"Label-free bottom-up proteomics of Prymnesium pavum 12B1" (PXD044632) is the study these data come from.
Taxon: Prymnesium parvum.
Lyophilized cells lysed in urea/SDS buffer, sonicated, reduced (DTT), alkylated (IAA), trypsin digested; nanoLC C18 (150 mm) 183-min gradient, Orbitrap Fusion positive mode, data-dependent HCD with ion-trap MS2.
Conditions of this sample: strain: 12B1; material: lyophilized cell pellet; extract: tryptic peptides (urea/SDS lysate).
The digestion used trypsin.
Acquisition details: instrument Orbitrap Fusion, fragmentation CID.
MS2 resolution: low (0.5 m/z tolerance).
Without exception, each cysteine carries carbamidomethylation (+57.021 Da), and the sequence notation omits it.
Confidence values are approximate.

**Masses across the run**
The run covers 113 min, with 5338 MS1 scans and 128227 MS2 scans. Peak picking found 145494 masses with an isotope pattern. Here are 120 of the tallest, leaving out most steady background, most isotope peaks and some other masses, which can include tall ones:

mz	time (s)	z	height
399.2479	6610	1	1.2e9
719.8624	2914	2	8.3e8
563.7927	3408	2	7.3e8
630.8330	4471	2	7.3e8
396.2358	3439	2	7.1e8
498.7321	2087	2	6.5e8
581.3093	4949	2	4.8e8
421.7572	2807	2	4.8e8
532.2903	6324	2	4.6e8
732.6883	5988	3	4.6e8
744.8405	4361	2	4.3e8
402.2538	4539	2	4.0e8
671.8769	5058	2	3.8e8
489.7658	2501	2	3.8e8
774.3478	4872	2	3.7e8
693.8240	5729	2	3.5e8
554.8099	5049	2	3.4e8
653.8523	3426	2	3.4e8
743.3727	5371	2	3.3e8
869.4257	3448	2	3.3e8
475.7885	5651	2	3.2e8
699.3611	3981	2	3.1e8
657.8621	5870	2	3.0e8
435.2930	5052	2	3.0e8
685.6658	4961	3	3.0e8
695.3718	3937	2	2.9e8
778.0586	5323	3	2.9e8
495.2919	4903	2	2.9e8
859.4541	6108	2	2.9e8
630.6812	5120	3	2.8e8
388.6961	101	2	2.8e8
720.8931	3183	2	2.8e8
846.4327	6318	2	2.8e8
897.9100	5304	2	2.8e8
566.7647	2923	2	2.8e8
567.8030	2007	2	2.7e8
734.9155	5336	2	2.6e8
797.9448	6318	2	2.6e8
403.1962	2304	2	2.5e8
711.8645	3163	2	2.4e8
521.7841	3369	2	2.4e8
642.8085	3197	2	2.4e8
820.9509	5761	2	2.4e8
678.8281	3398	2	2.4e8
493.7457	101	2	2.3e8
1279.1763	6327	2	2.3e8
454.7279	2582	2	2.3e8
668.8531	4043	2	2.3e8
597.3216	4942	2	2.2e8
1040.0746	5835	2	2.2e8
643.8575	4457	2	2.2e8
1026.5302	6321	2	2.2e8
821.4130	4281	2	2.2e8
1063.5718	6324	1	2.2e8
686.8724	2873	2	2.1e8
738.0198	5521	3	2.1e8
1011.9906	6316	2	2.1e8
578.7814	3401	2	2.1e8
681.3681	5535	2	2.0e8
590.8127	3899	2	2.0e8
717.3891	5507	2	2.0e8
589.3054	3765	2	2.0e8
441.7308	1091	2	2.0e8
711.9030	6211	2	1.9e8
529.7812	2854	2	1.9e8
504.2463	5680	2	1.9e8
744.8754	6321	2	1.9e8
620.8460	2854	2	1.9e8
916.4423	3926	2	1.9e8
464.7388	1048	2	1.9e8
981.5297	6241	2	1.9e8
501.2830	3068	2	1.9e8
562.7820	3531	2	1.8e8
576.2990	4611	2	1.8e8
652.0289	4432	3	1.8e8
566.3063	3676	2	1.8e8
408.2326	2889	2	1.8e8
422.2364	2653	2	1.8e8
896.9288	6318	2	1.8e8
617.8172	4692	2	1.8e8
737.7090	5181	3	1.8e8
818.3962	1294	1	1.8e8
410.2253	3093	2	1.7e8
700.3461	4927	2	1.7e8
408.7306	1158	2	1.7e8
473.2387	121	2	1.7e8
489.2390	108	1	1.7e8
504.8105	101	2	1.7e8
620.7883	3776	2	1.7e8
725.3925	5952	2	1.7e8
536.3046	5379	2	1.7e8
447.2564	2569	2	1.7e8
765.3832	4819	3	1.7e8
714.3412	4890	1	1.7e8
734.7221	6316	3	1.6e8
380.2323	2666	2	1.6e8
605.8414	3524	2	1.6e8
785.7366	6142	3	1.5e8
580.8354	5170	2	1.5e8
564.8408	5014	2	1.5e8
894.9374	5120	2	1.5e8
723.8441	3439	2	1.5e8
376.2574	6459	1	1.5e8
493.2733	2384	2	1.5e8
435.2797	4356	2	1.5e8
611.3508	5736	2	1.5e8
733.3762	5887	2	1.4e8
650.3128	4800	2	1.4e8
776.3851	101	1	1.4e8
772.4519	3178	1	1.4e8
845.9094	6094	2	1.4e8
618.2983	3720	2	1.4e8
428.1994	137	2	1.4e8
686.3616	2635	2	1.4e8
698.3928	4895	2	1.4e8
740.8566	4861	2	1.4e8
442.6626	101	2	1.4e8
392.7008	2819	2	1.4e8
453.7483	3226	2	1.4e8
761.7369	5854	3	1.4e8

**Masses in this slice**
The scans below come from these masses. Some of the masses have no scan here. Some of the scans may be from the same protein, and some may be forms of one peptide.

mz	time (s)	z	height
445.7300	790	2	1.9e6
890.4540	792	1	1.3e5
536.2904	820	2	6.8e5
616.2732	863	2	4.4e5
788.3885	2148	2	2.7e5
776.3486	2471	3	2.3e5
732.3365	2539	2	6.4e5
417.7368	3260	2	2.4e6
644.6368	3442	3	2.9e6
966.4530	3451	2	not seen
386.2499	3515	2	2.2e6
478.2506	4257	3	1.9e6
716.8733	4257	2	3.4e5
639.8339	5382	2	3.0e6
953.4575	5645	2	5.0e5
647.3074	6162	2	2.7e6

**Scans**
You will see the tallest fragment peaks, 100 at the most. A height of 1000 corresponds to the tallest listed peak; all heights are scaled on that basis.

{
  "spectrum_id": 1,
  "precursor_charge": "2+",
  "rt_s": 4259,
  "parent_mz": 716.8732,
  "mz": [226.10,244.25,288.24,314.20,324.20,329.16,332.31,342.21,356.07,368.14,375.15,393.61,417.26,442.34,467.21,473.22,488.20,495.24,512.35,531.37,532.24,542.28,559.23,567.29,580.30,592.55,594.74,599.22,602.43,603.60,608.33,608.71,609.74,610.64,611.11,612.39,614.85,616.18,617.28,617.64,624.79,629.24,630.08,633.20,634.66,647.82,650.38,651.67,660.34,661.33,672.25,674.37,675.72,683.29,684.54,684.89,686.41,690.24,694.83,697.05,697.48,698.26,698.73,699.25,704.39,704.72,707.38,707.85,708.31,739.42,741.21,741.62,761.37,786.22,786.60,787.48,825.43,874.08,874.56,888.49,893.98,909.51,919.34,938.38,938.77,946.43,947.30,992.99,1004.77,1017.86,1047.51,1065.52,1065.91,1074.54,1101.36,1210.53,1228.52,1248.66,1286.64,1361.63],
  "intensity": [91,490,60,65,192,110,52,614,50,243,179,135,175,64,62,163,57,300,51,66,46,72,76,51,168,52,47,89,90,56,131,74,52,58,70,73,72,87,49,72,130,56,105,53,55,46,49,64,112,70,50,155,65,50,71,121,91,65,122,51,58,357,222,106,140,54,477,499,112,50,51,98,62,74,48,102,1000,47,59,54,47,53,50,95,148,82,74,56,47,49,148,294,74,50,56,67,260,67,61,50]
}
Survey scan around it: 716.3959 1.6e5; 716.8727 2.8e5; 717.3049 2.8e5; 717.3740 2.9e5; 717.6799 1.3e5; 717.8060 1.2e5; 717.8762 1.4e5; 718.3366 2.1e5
Ranking: {"AIFYIPESHVEK": "99%"}
Source protein: Histidine kinase/HSP90-like ATPase domain-containing protein (AB1Y20_009262, A0AB34K0Z7)
Ion assignments: y3 = 375.15 | y4 = 512.35 | y5 = 599.22 | y7 = 825.43 | y8 = 938.38 | y10 = 1248.66 | y10²⁺ = 624.79 | y11 = 1361.63 | b3 = 332.31 | b4 = 495.24 | b5 = 608.33 | b11 = 1286.64 | b3-H2O = 314.20 | a4 = 467.21 | a5 = 580.30 | precursor-H2O²⁺ = 707.85

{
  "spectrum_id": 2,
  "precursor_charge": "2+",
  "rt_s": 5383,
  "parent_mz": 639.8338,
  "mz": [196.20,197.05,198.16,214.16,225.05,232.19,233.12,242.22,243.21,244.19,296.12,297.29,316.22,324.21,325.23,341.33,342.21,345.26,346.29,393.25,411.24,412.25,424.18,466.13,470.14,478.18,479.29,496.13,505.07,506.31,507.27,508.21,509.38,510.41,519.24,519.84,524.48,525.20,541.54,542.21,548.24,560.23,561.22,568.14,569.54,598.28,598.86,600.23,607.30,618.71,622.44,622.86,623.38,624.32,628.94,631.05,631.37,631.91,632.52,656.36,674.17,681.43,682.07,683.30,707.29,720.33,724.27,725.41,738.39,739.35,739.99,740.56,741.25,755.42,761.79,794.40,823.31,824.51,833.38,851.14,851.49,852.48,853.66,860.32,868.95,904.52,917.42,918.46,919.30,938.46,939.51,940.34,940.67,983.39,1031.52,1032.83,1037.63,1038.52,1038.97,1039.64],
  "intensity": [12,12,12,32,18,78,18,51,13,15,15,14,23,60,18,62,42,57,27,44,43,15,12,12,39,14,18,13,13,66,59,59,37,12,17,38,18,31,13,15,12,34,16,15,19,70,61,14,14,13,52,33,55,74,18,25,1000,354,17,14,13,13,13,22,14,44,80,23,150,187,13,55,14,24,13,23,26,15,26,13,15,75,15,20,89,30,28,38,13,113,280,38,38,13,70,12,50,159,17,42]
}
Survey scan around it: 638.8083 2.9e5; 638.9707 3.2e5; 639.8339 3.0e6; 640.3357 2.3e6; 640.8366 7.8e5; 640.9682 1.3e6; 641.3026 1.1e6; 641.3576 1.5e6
Ranking: {"QLVSLDDYIGR": "99%"}
Source protein: Histidine kinase/HSP90-like ATPase domain-containing protein (AB1Y20_009262, A0AB34K0Z7)
Ion assignments: y2 = 232.19 | y3 = 345.26 | y5 = 623.38 | y6 = 738.39 | y8 = 938.46 | y9 = 1037.63 | b2 = 242.22 | b3 = 341.33 | y6-H2O = 720.33 | y7-H2O = 833.38 | b3-NH3 = 324.21 | b4-NH3 = 411.24 | b8-NH3 = 917.42 | b4-NH3 M+1 = 412.25

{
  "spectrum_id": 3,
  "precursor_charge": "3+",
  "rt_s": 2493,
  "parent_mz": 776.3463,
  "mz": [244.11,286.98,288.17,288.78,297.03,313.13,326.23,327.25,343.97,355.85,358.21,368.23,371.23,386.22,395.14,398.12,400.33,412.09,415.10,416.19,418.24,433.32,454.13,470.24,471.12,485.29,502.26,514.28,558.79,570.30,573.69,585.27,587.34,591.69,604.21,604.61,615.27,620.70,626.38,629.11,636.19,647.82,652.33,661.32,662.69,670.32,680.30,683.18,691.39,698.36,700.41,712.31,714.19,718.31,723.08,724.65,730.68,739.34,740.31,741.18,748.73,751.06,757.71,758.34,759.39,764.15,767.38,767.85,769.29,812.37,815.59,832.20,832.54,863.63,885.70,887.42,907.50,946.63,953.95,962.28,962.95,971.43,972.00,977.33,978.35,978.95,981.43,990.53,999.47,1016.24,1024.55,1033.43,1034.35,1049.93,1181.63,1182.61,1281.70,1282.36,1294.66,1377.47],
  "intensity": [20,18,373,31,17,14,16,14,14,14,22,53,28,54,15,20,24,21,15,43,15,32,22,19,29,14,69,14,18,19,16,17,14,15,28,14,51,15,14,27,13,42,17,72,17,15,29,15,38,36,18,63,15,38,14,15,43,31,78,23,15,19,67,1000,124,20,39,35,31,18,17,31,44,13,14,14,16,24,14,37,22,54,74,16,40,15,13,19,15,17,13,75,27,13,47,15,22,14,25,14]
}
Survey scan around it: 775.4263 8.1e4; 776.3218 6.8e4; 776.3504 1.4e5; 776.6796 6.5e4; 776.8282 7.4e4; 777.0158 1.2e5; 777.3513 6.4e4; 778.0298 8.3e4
Ranking: {"EGGAAPSQAPEGEISNGGGGGESSPK": "99%"}
Source protein: Eukaryotic translation initiation factor 3 30 kDa subunit (AB1Y20_009225, A0AB34K3L3)
Ion assignments: y6 = 604.21 | y7 = 661.32 | y8 = 718.31 | y10 = 832.54 | y21²⁺ = 971.43 | b5 = 386.22 | b8 = 698.36 | b9 = 769.29 | b13 = 1181.63 | b14 = 1294.66 | b14²⁺ = 647.82 | b15²⁺ = 691.39 | y4-H2O = 400.33 | y9-NH3 = 758.34 | b5-H2O = 368.23 | b8-H2O = 680.30 | y9-NH3 M+1 = 759.39 | b13 M+1 = 1182.61

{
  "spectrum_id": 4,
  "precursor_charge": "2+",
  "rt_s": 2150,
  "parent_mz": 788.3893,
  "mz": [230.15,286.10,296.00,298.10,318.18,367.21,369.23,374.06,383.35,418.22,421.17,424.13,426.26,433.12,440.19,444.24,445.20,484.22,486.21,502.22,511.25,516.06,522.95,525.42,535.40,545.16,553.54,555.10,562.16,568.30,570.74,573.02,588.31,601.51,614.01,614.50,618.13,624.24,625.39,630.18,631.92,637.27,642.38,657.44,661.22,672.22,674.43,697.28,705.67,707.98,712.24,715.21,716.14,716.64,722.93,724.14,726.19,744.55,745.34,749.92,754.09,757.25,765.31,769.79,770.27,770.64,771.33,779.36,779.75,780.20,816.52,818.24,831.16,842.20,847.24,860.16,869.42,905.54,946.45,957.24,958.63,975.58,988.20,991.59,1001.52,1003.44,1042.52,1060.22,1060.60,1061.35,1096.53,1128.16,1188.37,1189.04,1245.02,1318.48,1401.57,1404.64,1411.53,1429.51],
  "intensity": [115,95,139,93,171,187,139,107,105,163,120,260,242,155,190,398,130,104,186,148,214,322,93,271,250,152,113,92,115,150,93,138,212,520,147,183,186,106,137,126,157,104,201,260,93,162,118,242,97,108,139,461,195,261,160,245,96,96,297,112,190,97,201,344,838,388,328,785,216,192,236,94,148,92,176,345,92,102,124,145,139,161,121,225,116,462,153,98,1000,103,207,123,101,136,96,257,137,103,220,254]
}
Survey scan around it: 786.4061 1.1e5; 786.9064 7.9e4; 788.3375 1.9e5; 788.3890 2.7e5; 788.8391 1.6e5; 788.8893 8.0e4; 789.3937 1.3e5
Ranking: {"ITVTCGTQNPAGTQK": "90%"}
Source protein: Xanthine dehydrogenase (AB1Y20_008091, A0AB34ITR4)
Ion assignments: y4 = 433.12 | y6 = 601.51 | y7 = 715.21 | y10 = 1001.52 | b14 = 1429.51 | b3-H2O = 296.00 | b9-H2O = 957.24 | b14-H2O = 1411.53 | a3 = 286.10 | precursor-H2O²⁺ = 779.36 | y7 M+1 = 716.14

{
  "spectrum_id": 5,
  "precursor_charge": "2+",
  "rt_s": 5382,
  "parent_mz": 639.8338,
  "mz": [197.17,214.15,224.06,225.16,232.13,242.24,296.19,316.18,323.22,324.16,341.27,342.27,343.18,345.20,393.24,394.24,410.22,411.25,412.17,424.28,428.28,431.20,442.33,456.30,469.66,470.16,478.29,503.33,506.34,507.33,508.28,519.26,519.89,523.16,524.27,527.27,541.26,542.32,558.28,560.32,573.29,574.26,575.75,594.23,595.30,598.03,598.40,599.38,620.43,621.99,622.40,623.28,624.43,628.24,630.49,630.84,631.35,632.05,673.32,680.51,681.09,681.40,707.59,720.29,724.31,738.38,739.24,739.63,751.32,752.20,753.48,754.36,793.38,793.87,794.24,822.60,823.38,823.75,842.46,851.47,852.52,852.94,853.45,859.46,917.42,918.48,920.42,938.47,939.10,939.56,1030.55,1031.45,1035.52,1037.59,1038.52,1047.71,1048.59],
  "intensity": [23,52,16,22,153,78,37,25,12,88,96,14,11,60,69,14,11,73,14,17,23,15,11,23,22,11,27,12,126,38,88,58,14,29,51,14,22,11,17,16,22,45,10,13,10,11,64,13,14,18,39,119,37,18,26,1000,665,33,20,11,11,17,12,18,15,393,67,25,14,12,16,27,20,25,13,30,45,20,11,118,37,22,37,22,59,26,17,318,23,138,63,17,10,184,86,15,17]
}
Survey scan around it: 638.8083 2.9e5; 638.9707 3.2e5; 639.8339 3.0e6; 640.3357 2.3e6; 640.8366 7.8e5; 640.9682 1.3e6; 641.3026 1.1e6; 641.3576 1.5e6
The same precursor as scan 2 and at about the same time. Shared peaks include that scan's b2, b3, y2, y3, y5, y6, y8 and y9.
Ranking: {"QLVSLDDYIGR": "99%"}
Source protein: Histidine kinase/HSP90-like ATPase domain-containing protein (AB1Y20_009262, A0AB34K0Z7)
Ion assignments: y2 = 232.13 | y3 = 345.20 | y4 = 508.28 | y5 = 623.28 | y6 = 738.38 | y7 = 851.47 | y8 = 938.47 | y9 = 1037.59 | y9²⁺ = 519.26 | b2 = 242.24 | b3 = 341.27 | b4 = 428.28 | b5 = 541.26 | b2-NH3 = 225.16 | b3-NH3 = 324.16 | b4-NH3 = 411.25 | b5-NH3 = 524.27 | b7-NH3 = 754.36 | b8-NH3 = 917.42 | b9-NH3 = 1030.55 | precursor-H2O²⁺ = 630.84 | b4-NH3 M+1 = 412.17 | y5 M+1 = 624.43 | y6 M+1 = 739.24 | y7 M+1 = 852.52 | b8-NH3 M+1 = 918.48 | b9-NH3 M+1 = 1031.45 | y9 M+1 = 1038.52

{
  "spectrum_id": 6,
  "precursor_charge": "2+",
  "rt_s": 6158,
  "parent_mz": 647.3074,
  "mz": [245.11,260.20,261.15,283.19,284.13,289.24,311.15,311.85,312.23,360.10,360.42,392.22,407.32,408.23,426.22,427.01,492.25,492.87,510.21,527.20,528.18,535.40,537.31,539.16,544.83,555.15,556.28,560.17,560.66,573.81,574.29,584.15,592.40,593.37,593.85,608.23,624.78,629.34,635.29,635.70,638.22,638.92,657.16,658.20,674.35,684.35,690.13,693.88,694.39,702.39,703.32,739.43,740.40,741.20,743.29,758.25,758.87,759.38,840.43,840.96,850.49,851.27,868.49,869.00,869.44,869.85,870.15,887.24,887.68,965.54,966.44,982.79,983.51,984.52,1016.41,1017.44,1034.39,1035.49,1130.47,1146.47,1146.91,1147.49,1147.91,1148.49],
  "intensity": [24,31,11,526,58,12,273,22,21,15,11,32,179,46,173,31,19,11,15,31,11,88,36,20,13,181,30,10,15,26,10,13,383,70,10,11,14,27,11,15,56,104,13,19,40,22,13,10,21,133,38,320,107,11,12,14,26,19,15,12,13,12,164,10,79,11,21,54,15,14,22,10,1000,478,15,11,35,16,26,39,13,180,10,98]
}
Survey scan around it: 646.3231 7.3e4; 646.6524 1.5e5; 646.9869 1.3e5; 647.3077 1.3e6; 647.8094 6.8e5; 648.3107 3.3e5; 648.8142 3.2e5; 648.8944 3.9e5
Ranking: {"FYDEFGQFLK": "99%"}
Source protein: Histidine kinase/HSP90-like ATPase domain-containing protein (AB1Y20_009262, A0AB34K0Z7)
Ion assignments: y2 = 260.20 | y3 = 407.32 | y4 = 535.40 | y5 = 592.40 | y6 = 739.43 | y7 = 868.49 | y8 = 983.51 | y9 = 1146.47 | y9²⁺ = 573.81 | b2 = 311.15 | b3 = 426.22 | b4 = 555.15 | b5 = 702.39 | b7 = 887.24 | b8 = 1034.39 | b9 = 1147.49 | y8-NH3 = 966.44 | b4-H2O = 537.31 | b5-H2O = 684.35 | b9-NH3 = 1130.47 | a2 = 283.19 | a4 = 527.20 | a5 = 674.35 | b4 M+1 = 556.28 | y5 M+1 = 593.37 | b5 M+1 = 703.32 | y6 M+1 = 740.40 | y8 M+1 = 984.52 | b8 M+1 = 1035.49

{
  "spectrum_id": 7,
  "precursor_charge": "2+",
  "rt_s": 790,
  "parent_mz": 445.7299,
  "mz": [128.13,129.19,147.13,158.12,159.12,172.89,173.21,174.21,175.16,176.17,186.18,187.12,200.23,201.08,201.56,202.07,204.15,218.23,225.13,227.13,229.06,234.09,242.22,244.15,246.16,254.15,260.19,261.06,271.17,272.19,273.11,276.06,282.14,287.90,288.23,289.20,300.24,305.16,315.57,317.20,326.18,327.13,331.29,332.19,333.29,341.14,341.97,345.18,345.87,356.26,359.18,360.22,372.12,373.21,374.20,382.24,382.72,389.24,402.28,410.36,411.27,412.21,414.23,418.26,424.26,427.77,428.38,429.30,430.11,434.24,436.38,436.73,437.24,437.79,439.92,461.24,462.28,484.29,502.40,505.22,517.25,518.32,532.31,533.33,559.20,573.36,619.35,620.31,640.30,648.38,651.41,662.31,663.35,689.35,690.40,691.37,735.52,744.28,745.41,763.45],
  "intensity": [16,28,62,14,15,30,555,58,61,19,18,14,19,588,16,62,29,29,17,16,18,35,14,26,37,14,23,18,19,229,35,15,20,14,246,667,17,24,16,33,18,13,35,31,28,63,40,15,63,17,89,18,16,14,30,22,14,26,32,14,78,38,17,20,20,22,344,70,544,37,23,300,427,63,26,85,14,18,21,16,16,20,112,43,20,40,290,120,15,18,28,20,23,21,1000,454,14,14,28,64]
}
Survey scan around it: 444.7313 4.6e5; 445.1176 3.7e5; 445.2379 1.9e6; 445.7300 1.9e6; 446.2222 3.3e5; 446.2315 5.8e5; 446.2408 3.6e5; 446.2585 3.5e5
Ranking: {"SLASAENAK": "99%"}
Source protein: Histidine kinase/HSP90-like ATPase domain-containing protein (AB1Y20_009262, A0AB34K0Z7)
Ion assignments: y1 = 147.13 | y2 = 218.23 | y3 = 332.19 | y4 = 461.24 | y5 = 532.31 | y6 = 619.35 | y7 = 690.40 | b2 = 201.08 | b3 = 272.19 | b4 = 359.18 | b5 = 430.11 | y1-H2O = 129.19 | b4-H2O = 341.14 | a2 = 173.21 | a3 = 244.15 | precursor-H2O²⁺ = 436.73 | b4 M+1 = 360.22 | y4 M+1 = 462.28 | y5 M+1 = 533.33 | y6 M+1 = 620.31 | y7 M+1 = 691.37

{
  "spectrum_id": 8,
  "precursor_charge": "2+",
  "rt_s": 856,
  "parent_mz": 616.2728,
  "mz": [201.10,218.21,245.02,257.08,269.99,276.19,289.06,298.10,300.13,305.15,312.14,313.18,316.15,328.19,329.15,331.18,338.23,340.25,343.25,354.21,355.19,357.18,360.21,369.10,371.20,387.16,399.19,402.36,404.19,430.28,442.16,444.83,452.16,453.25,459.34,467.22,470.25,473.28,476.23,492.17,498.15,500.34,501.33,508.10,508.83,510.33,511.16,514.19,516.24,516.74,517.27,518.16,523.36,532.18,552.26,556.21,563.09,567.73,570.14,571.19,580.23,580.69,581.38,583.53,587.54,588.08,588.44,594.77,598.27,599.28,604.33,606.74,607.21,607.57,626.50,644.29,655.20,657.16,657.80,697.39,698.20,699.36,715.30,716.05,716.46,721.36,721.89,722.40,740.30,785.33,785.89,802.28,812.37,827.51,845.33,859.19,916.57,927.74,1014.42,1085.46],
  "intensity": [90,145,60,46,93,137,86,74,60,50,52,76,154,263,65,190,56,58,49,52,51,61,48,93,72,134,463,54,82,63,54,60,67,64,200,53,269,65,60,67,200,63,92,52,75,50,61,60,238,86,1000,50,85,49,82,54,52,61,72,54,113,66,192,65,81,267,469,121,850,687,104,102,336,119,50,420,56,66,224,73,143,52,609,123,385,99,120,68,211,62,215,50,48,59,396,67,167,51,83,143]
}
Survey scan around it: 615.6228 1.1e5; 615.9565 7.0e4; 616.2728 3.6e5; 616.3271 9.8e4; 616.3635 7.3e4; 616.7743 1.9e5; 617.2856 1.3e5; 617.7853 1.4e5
Ranking: {"ADEAEQAPDSAK": "99%"}
Source protein: Eukaryotic translation initiation factor 3 30 kDa subunit (AB1Y20_009225, A0AB34K3L3)
Ion assignments: y2 = 218.21 | y3 = 305.15 | y5 = 517.27 | y6 = 588.44 | y8 = 845.33 | y9 = 916.57 | y10²⁺ = 523.36 | b3 = 316.15 | b4 = 387.16 | b5 = 516.24 | b6 = 644.29 | b7 = 715.30 | b8 = 812.37 | b10 = 1014.42 | b11 = 1085.46 | y5-NH3 = 500.34 | y8-H2O = 827.51 | b3-H2O = 298.10 | b4-H2O = 369.10 | b5-H2O = 498.15 | b7-H2O = 697.39 | b7-NH3 = 698.20 | precursor-H2O²⁺ = 607.21 | y5 M+1 = 518.16

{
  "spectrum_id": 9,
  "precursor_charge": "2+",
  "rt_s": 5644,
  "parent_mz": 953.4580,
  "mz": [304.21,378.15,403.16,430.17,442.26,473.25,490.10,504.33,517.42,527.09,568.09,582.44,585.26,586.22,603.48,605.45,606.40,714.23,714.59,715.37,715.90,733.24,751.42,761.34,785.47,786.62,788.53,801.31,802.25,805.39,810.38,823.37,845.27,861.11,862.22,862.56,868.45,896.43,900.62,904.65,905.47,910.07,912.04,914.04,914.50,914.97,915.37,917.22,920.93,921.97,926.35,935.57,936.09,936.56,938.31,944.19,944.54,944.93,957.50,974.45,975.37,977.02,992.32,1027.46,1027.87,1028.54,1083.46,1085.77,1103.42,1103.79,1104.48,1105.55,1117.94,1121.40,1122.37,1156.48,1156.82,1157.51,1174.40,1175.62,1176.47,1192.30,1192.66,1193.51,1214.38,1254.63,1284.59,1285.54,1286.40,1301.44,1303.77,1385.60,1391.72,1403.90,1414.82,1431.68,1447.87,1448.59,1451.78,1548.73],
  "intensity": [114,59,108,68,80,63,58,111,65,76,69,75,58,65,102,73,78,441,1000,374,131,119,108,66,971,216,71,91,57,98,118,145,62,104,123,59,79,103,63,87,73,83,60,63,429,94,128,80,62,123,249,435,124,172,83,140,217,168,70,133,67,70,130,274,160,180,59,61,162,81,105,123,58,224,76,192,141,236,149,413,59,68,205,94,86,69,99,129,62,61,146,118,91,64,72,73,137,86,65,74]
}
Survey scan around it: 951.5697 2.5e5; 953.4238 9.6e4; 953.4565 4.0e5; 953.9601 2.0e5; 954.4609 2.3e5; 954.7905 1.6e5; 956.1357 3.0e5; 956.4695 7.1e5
Ranking: {"DAGNTGSFELEAPLTVER": "99%"}
Source protein: Xanthine dehydrogenase (AB1Y20_008091, A0AB34ITR4)
Ion assignments: y2 = 304.21 | y3 = 403.16 | y4 = 504.33 | y6 = 714.59 | y7 = 785.47 | y8 = 914.50 | y9 = 1027.46 | y10 = 1156.48 | y11 = 1303.77 | y13 = 1447.87 | y14 = 1548.73 | b7 = 603.48 | b10 = 992.32 | b11 = 1121.40 | b12 = 1192.66 | b5-NH3 = 442.26 | b7-H2O = 585.26 | b7-NH3 = 586.22 | b8-NH3 = 733.24 | b9-NH3 = 862.22 | b10-H2O = 974.45 | b11-H2O = 1103.42 | b12-H2O = 1174.40 | b12-NH3 = 1175.62 | b14-NH3 = 1385.60 | y8-H2O or y17²⁺ = 896.43 | precursor-H2O²⁺ = 944.54 | y7 M+1 = 786.62 | b11 M+1 = 1122.37 | b12-NH3 M+1 = 1176.47 | b12 M+1 = 1193.51

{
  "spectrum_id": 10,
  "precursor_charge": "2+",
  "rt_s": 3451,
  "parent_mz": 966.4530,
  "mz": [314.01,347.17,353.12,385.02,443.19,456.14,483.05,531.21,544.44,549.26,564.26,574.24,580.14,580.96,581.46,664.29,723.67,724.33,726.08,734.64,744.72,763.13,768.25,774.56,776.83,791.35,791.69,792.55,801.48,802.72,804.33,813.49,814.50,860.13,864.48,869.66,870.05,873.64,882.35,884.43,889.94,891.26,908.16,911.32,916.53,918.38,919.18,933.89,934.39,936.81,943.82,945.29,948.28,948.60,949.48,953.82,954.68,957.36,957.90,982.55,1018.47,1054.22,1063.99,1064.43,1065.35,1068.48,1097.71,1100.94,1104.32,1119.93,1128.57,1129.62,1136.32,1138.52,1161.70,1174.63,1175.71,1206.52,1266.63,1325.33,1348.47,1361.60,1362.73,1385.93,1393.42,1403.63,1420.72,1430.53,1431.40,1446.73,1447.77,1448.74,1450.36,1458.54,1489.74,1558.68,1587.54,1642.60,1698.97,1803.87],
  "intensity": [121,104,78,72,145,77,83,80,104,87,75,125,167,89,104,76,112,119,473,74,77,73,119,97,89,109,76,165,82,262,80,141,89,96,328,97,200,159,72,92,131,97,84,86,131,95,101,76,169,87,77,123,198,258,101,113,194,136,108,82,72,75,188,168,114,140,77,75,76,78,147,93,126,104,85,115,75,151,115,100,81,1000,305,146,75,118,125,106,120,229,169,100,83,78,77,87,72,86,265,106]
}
Ranking: {"LDVDKPAEAESLDEADSK": "99%"}
Source protein: Histidine kinase/HSP90-like ATPase domain-containing protein (AB1Y20_009262, A0AB34K0Z7)
Ion assignments: y5 = 549.26 | y6 = 664.29 | y8 = 864.48 | y10 = 1064.43 | y13 = 1361.60 | y14 = 1489.74 | b4 = 443.19 | b10 = 1068.48 | b15²⁺ = 792.55 | y5-H2O = 531.21 | b11-NH3 = 1138.52 | precursor-H2O²⁺ = 957.36 | y10 M+1 = 1065.35 | y13 M+1 = 1362.73

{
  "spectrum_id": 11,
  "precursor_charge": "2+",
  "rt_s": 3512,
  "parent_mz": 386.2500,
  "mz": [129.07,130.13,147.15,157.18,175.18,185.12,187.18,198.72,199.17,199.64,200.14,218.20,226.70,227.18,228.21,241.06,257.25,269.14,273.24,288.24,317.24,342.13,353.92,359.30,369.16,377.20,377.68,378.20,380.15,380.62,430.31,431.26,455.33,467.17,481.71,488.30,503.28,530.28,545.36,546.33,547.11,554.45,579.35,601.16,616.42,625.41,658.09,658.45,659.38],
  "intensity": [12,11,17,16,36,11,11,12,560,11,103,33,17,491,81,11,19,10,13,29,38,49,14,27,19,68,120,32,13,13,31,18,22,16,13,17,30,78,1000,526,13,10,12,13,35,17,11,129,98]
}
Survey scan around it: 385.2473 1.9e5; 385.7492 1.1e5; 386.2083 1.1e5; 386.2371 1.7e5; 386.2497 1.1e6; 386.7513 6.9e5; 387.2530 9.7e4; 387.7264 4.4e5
Ranking: {"LLDIVAK": "99%"}
Source protein: Histidine kinase/HSP90-like ATPase domain-containing protein (AB1Y20_009262, A0AB34K0Z7)
Ion assignments: y2 = 218.20 | y3 = 317.24 | y4 = 430.31 | y5 = 545.36 | y6 = 658.45 | b2 = 227.18 | b3 = 342.13 | b4 = 455.33 | a2 = 199.17 | precursor-H2O²⁺ = 377.20

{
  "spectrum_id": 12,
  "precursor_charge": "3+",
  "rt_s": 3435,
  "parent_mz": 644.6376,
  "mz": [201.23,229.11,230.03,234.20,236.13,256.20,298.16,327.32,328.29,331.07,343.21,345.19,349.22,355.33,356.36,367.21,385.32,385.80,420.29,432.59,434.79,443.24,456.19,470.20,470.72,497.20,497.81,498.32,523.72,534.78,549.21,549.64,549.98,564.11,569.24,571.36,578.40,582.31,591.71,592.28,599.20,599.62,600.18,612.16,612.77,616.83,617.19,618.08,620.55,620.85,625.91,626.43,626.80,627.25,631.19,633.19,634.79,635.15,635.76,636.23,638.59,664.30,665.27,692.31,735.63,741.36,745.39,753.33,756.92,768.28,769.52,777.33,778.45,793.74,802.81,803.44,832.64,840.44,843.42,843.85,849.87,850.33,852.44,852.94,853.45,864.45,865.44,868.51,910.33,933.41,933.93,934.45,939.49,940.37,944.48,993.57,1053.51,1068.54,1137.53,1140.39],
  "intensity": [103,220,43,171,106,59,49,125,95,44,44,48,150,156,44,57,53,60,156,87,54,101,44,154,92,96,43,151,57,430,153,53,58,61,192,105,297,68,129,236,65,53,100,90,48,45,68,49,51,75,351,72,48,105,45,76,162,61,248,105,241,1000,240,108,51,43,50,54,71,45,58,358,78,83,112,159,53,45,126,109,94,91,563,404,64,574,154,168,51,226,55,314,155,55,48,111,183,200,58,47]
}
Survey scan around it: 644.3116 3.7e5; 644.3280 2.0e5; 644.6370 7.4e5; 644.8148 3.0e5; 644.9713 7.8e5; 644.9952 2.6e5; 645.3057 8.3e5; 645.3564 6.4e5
Same neutral mass as scan 10, at another charge and at about the same time. Recurring here: scan 10's b4, b10, y5, y6 and y8.
Ranking: {"LDVDKPAEAESLDEADSK": "99%"}
Source protein: Histidine kinase/HSP90-like ATPase domain-containing protein (AB1Y20_009262, A0AB34K0Z7)
Ion assignments: y2 = 234.20 | y3 = 349.22 | y4 = 420.29 | y5 = 549.21 | y6 = 664.30 | y7 = 777.33 | y8 = 864.45 | y9 = 993.57 | y9²⁺ = 497.20 | y14²⁺ = 745.39 | y15²⁺ = 802.81 | y16²⁺ = 852.44 | b2 = 229.11 | b4 = 443.24 | b5 = 571.36 | b8 = 868.51 | b8²⁺ = 434.79 | b9 = 939.49 | b9²⁺ = 470.20 | b10 = 1068.54 | b10²⁺ = 534.78 | b11²⁺ = 578.40 | b12²⁺ = 634.79 | b13²⁺ = 692.31 | b14²⁺ = 756.92 | b16²⁺ = 849.87 | y16-H2O²⁺ = 843.42 | b11-H2O = 1137.53 | b12-H2O²⁺ = 625.91 | a2 = 201.23 | y6 M+1 = 665.27 | y7 M+1 = 778.45 | y8 M+1 = 865.44 | b9 M+1 = 940.37

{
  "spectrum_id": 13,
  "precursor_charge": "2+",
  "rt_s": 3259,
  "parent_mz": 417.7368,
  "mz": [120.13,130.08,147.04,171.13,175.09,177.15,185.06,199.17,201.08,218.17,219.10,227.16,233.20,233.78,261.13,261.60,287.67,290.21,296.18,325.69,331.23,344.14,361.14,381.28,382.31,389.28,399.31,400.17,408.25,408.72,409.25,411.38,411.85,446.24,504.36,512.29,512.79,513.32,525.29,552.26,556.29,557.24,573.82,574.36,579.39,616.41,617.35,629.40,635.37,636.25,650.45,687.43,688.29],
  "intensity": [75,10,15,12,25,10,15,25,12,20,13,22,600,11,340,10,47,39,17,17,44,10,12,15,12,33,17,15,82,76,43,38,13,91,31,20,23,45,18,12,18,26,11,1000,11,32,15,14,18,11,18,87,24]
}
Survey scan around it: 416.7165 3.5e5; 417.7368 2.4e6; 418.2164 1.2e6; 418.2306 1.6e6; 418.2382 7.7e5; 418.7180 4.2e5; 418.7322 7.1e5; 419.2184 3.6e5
Ranking: {"FLQDLAK": "99%"}
Source protein: Histidine kinase/HSP90-like ATPase domain-containing protein (AB1Y20_009262, A0AB34K0Z7)
Ion assignments: y2 = 218.17 | y3 = 331.23 | y4 = 446.24 | y5 = 574.36 | y5²⁺ = 287.67 | y6 = 687.43 | b2 = 261.13 | b3 = 389.28 | b4 = 504.36 | y5-NH3 = 557.24 | a2 = 233.20 | precursor-H2O²⁺ = 408.25

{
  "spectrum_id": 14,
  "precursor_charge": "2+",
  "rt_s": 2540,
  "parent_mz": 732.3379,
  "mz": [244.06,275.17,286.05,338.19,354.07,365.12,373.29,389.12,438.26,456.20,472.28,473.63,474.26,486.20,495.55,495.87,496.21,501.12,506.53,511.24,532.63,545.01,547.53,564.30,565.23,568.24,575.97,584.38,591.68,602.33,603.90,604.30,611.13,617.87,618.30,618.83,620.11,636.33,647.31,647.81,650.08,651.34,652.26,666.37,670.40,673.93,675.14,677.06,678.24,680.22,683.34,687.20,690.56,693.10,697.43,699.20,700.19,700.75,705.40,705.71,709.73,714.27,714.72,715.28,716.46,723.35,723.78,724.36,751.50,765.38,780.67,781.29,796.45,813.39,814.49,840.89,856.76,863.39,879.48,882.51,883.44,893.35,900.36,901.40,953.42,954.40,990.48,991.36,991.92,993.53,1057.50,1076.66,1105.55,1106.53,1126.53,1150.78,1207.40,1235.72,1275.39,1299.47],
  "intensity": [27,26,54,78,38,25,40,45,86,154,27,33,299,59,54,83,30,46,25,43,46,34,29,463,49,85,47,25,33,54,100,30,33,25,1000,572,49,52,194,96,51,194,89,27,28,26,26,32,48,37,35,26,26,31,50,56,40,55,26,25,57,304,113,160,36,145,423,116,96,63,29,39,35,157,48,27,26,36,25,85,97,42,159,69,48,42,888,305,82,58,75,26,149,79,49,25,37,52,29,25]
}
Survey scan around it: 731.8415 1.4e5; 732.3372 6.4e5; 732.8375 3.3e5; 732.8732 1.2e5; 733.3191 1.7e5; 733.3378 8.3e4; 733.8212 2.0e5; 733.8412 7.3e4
Ranking: {"GLSTDPQNSPEYR": "99%"}
Source protein: Xanthine dehydrogenase (AB1Y20_008091, A0AB34ITR4)
Ion assignments: y2 = 338.19 | y4 = 564.30 | y5 = 651.34 | y6 = 765.38 | y7 = 893.35 | y8 = 990.48 | y8²⁺ = 495.87 | y9 = 1105.55 | y10²⁺ = 603.90 | y11²⁺ = 647.31 | b5 = 474.26 | b8 = 813.39 | b9 = 900.36 | b11 = 1126.53 | y7-H2O²⁺ = 438.26 | b5-H2O = 456.20 | b8-NH3 = 796.45 | b9-H2O = 882.51 | b9-NH3 = 883.44 | precursor-H2O²⁺ = 723.78 | y4 M+1 = 565.23 | y5 M+1 = 652.26 | b8 M+1 = 814.49 | b9 M+1 = 901.40 | y8 M+1 = 991.36 | y9 M+1 = 1106.53

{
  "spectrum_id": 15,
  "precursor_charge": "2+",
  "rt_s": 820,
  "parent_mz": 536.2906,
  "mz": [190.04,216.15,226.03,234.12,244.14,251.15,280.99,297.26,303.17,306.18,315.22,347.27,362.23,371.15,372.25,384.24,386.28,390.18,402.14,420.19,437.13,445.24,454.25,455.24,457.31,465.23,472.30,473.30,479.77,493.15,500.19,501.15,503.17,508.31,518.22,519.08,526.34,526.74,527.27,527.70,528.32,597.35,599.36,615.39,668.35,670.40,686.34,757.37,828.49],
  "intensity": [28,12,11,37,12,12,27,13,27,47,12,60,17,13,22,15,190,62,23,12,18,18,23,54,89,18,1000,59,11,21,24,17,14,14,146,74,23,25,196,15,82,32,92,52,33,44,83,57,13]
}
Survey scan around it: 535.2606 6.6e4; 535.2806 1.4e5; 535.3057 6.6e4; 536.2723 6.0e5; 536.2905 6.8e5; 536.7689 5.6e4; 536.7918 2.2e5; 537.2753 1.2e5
Ranking: {"AATASAAAAPAAK": "99%"}
Source protein: Xanthine dehydrogenase (AB1Y20_008091, A0AB34ITR4)
Ion assignments: y4 = 386.28 | y5 = 457.31 | y6 = 528.32 | y7 = 599.36 | y8 = 670.40 | y9 = 757.37 | b5 = 402.14 | b6 = 473.30 | b8 = 615.39 | b9 = 686.34 | b6-H2O = 455.24 | b7-H2O = 526.34 | b8-H2O = 597.35 | b9-H2O = 668.35 | precursor-H2O²⁺ = 527.27

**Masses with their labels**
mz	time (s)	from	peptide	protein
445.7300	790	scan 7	SLASAENAK	Histidine kinase/HSP90-like ATPase domain-containing protein (A0AB34K0Z7)
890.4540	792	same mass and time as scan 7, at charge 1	SLASAENAK	Histidine kinase/HSP90-like ATPase domain-containing protein (A0AB34K0Z7)
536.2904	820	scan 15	AATASAAAAPAAK	Xanthine dehydrogenase (A0AB34ITR4)
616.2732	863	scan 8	ADEAEQAPDSAK	Eukaryotic translation initiation factor 3 30 kDa subunit (A0AB34K3L3)
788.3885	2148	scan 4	ITVTCGTQNPAGTQK	Xanthine dehydrogenase (A0AB34ITR4)
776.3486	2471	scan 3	EGGAAPSQAPEGEISNGGGGGESSPK	Eukaryotic translation initiation factor 3 30 kDa subunit (A0AB34K3L3)
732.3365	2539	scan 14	GLSTDPQNSPEYR	Xanthine dehydrogenase (A0AB34ITR4)
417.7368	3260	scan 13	FLQDLAK	Histidine kinase/HSP90-like ATPase domain-containing protein (A0AB34K0Z7)
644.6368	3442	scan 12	LDVDKPAEAESLDEADSK	Histidine kinase/HSP90-like ATPase domain-containing protein (A0AB34K0Z7)
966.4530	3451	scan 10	LDVDKPAEAESLDEADSK	Histidine kinase/HSP90-like ATPase domain-containing protein (A0AB34K0Z7)
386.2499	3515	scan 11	LLDIVAK	Histidine kinase/HSP90-like ATPase domain-containing protein (A0AB34K0Z7)
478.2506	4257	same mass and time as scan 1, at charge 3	AIFYIPESHVEK	Histidine kinase/HSP90-like ATPase domain-containing protein (A0AB34K0Z7)
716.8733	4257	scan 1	AIFYIPESHVEK	Histidine kinase/HSP90-like ATPase domain-containing protein (A0AB34K0Z7)
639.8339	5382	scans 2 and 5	QLVSLDDYIGR	Histidine kinase/HSP90-like ATPase domain-containing protein (A0AB34K0Z7)
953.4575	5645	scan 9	DAGNTGSFELEAPLTVER	Xanthine dehydrogenase (A0AB34ITR4)
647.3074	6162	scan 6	FYDEFGQFLK	Histidine kinase/HSP90-like ATPase domain-containing protein (A0AB34K0Z7)

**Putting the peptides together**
- Scans 1, 2, 5, 6, 7, 10, 11, 12 and 13: 7 peptides of Histidine kinase/HSP90-like ATPase domain-containing protein (AB1Y20_009262, A0AB34K0Z7). These scans cover residues 70-76, 319-330, 402-408, 417-426, 454-464 and 522-548 of its 672 residues.
- Scans 3 and 8: 2 peptides of Eukaryotic translation initiation factor 3 30 kDa subunit (AB1Y20_009225, A0AB34K3L3). These scans cover residues 171-208 of its 267 residues.
- Scans 4, 9, 14 and 15: 4 peptides of Xanthine dehydrogenase (AB1Y20_008091, A0AB34ITR4). These scans cover residues 427-439, 609-621, 915-929 and 1433-1450 of its 1465 residues.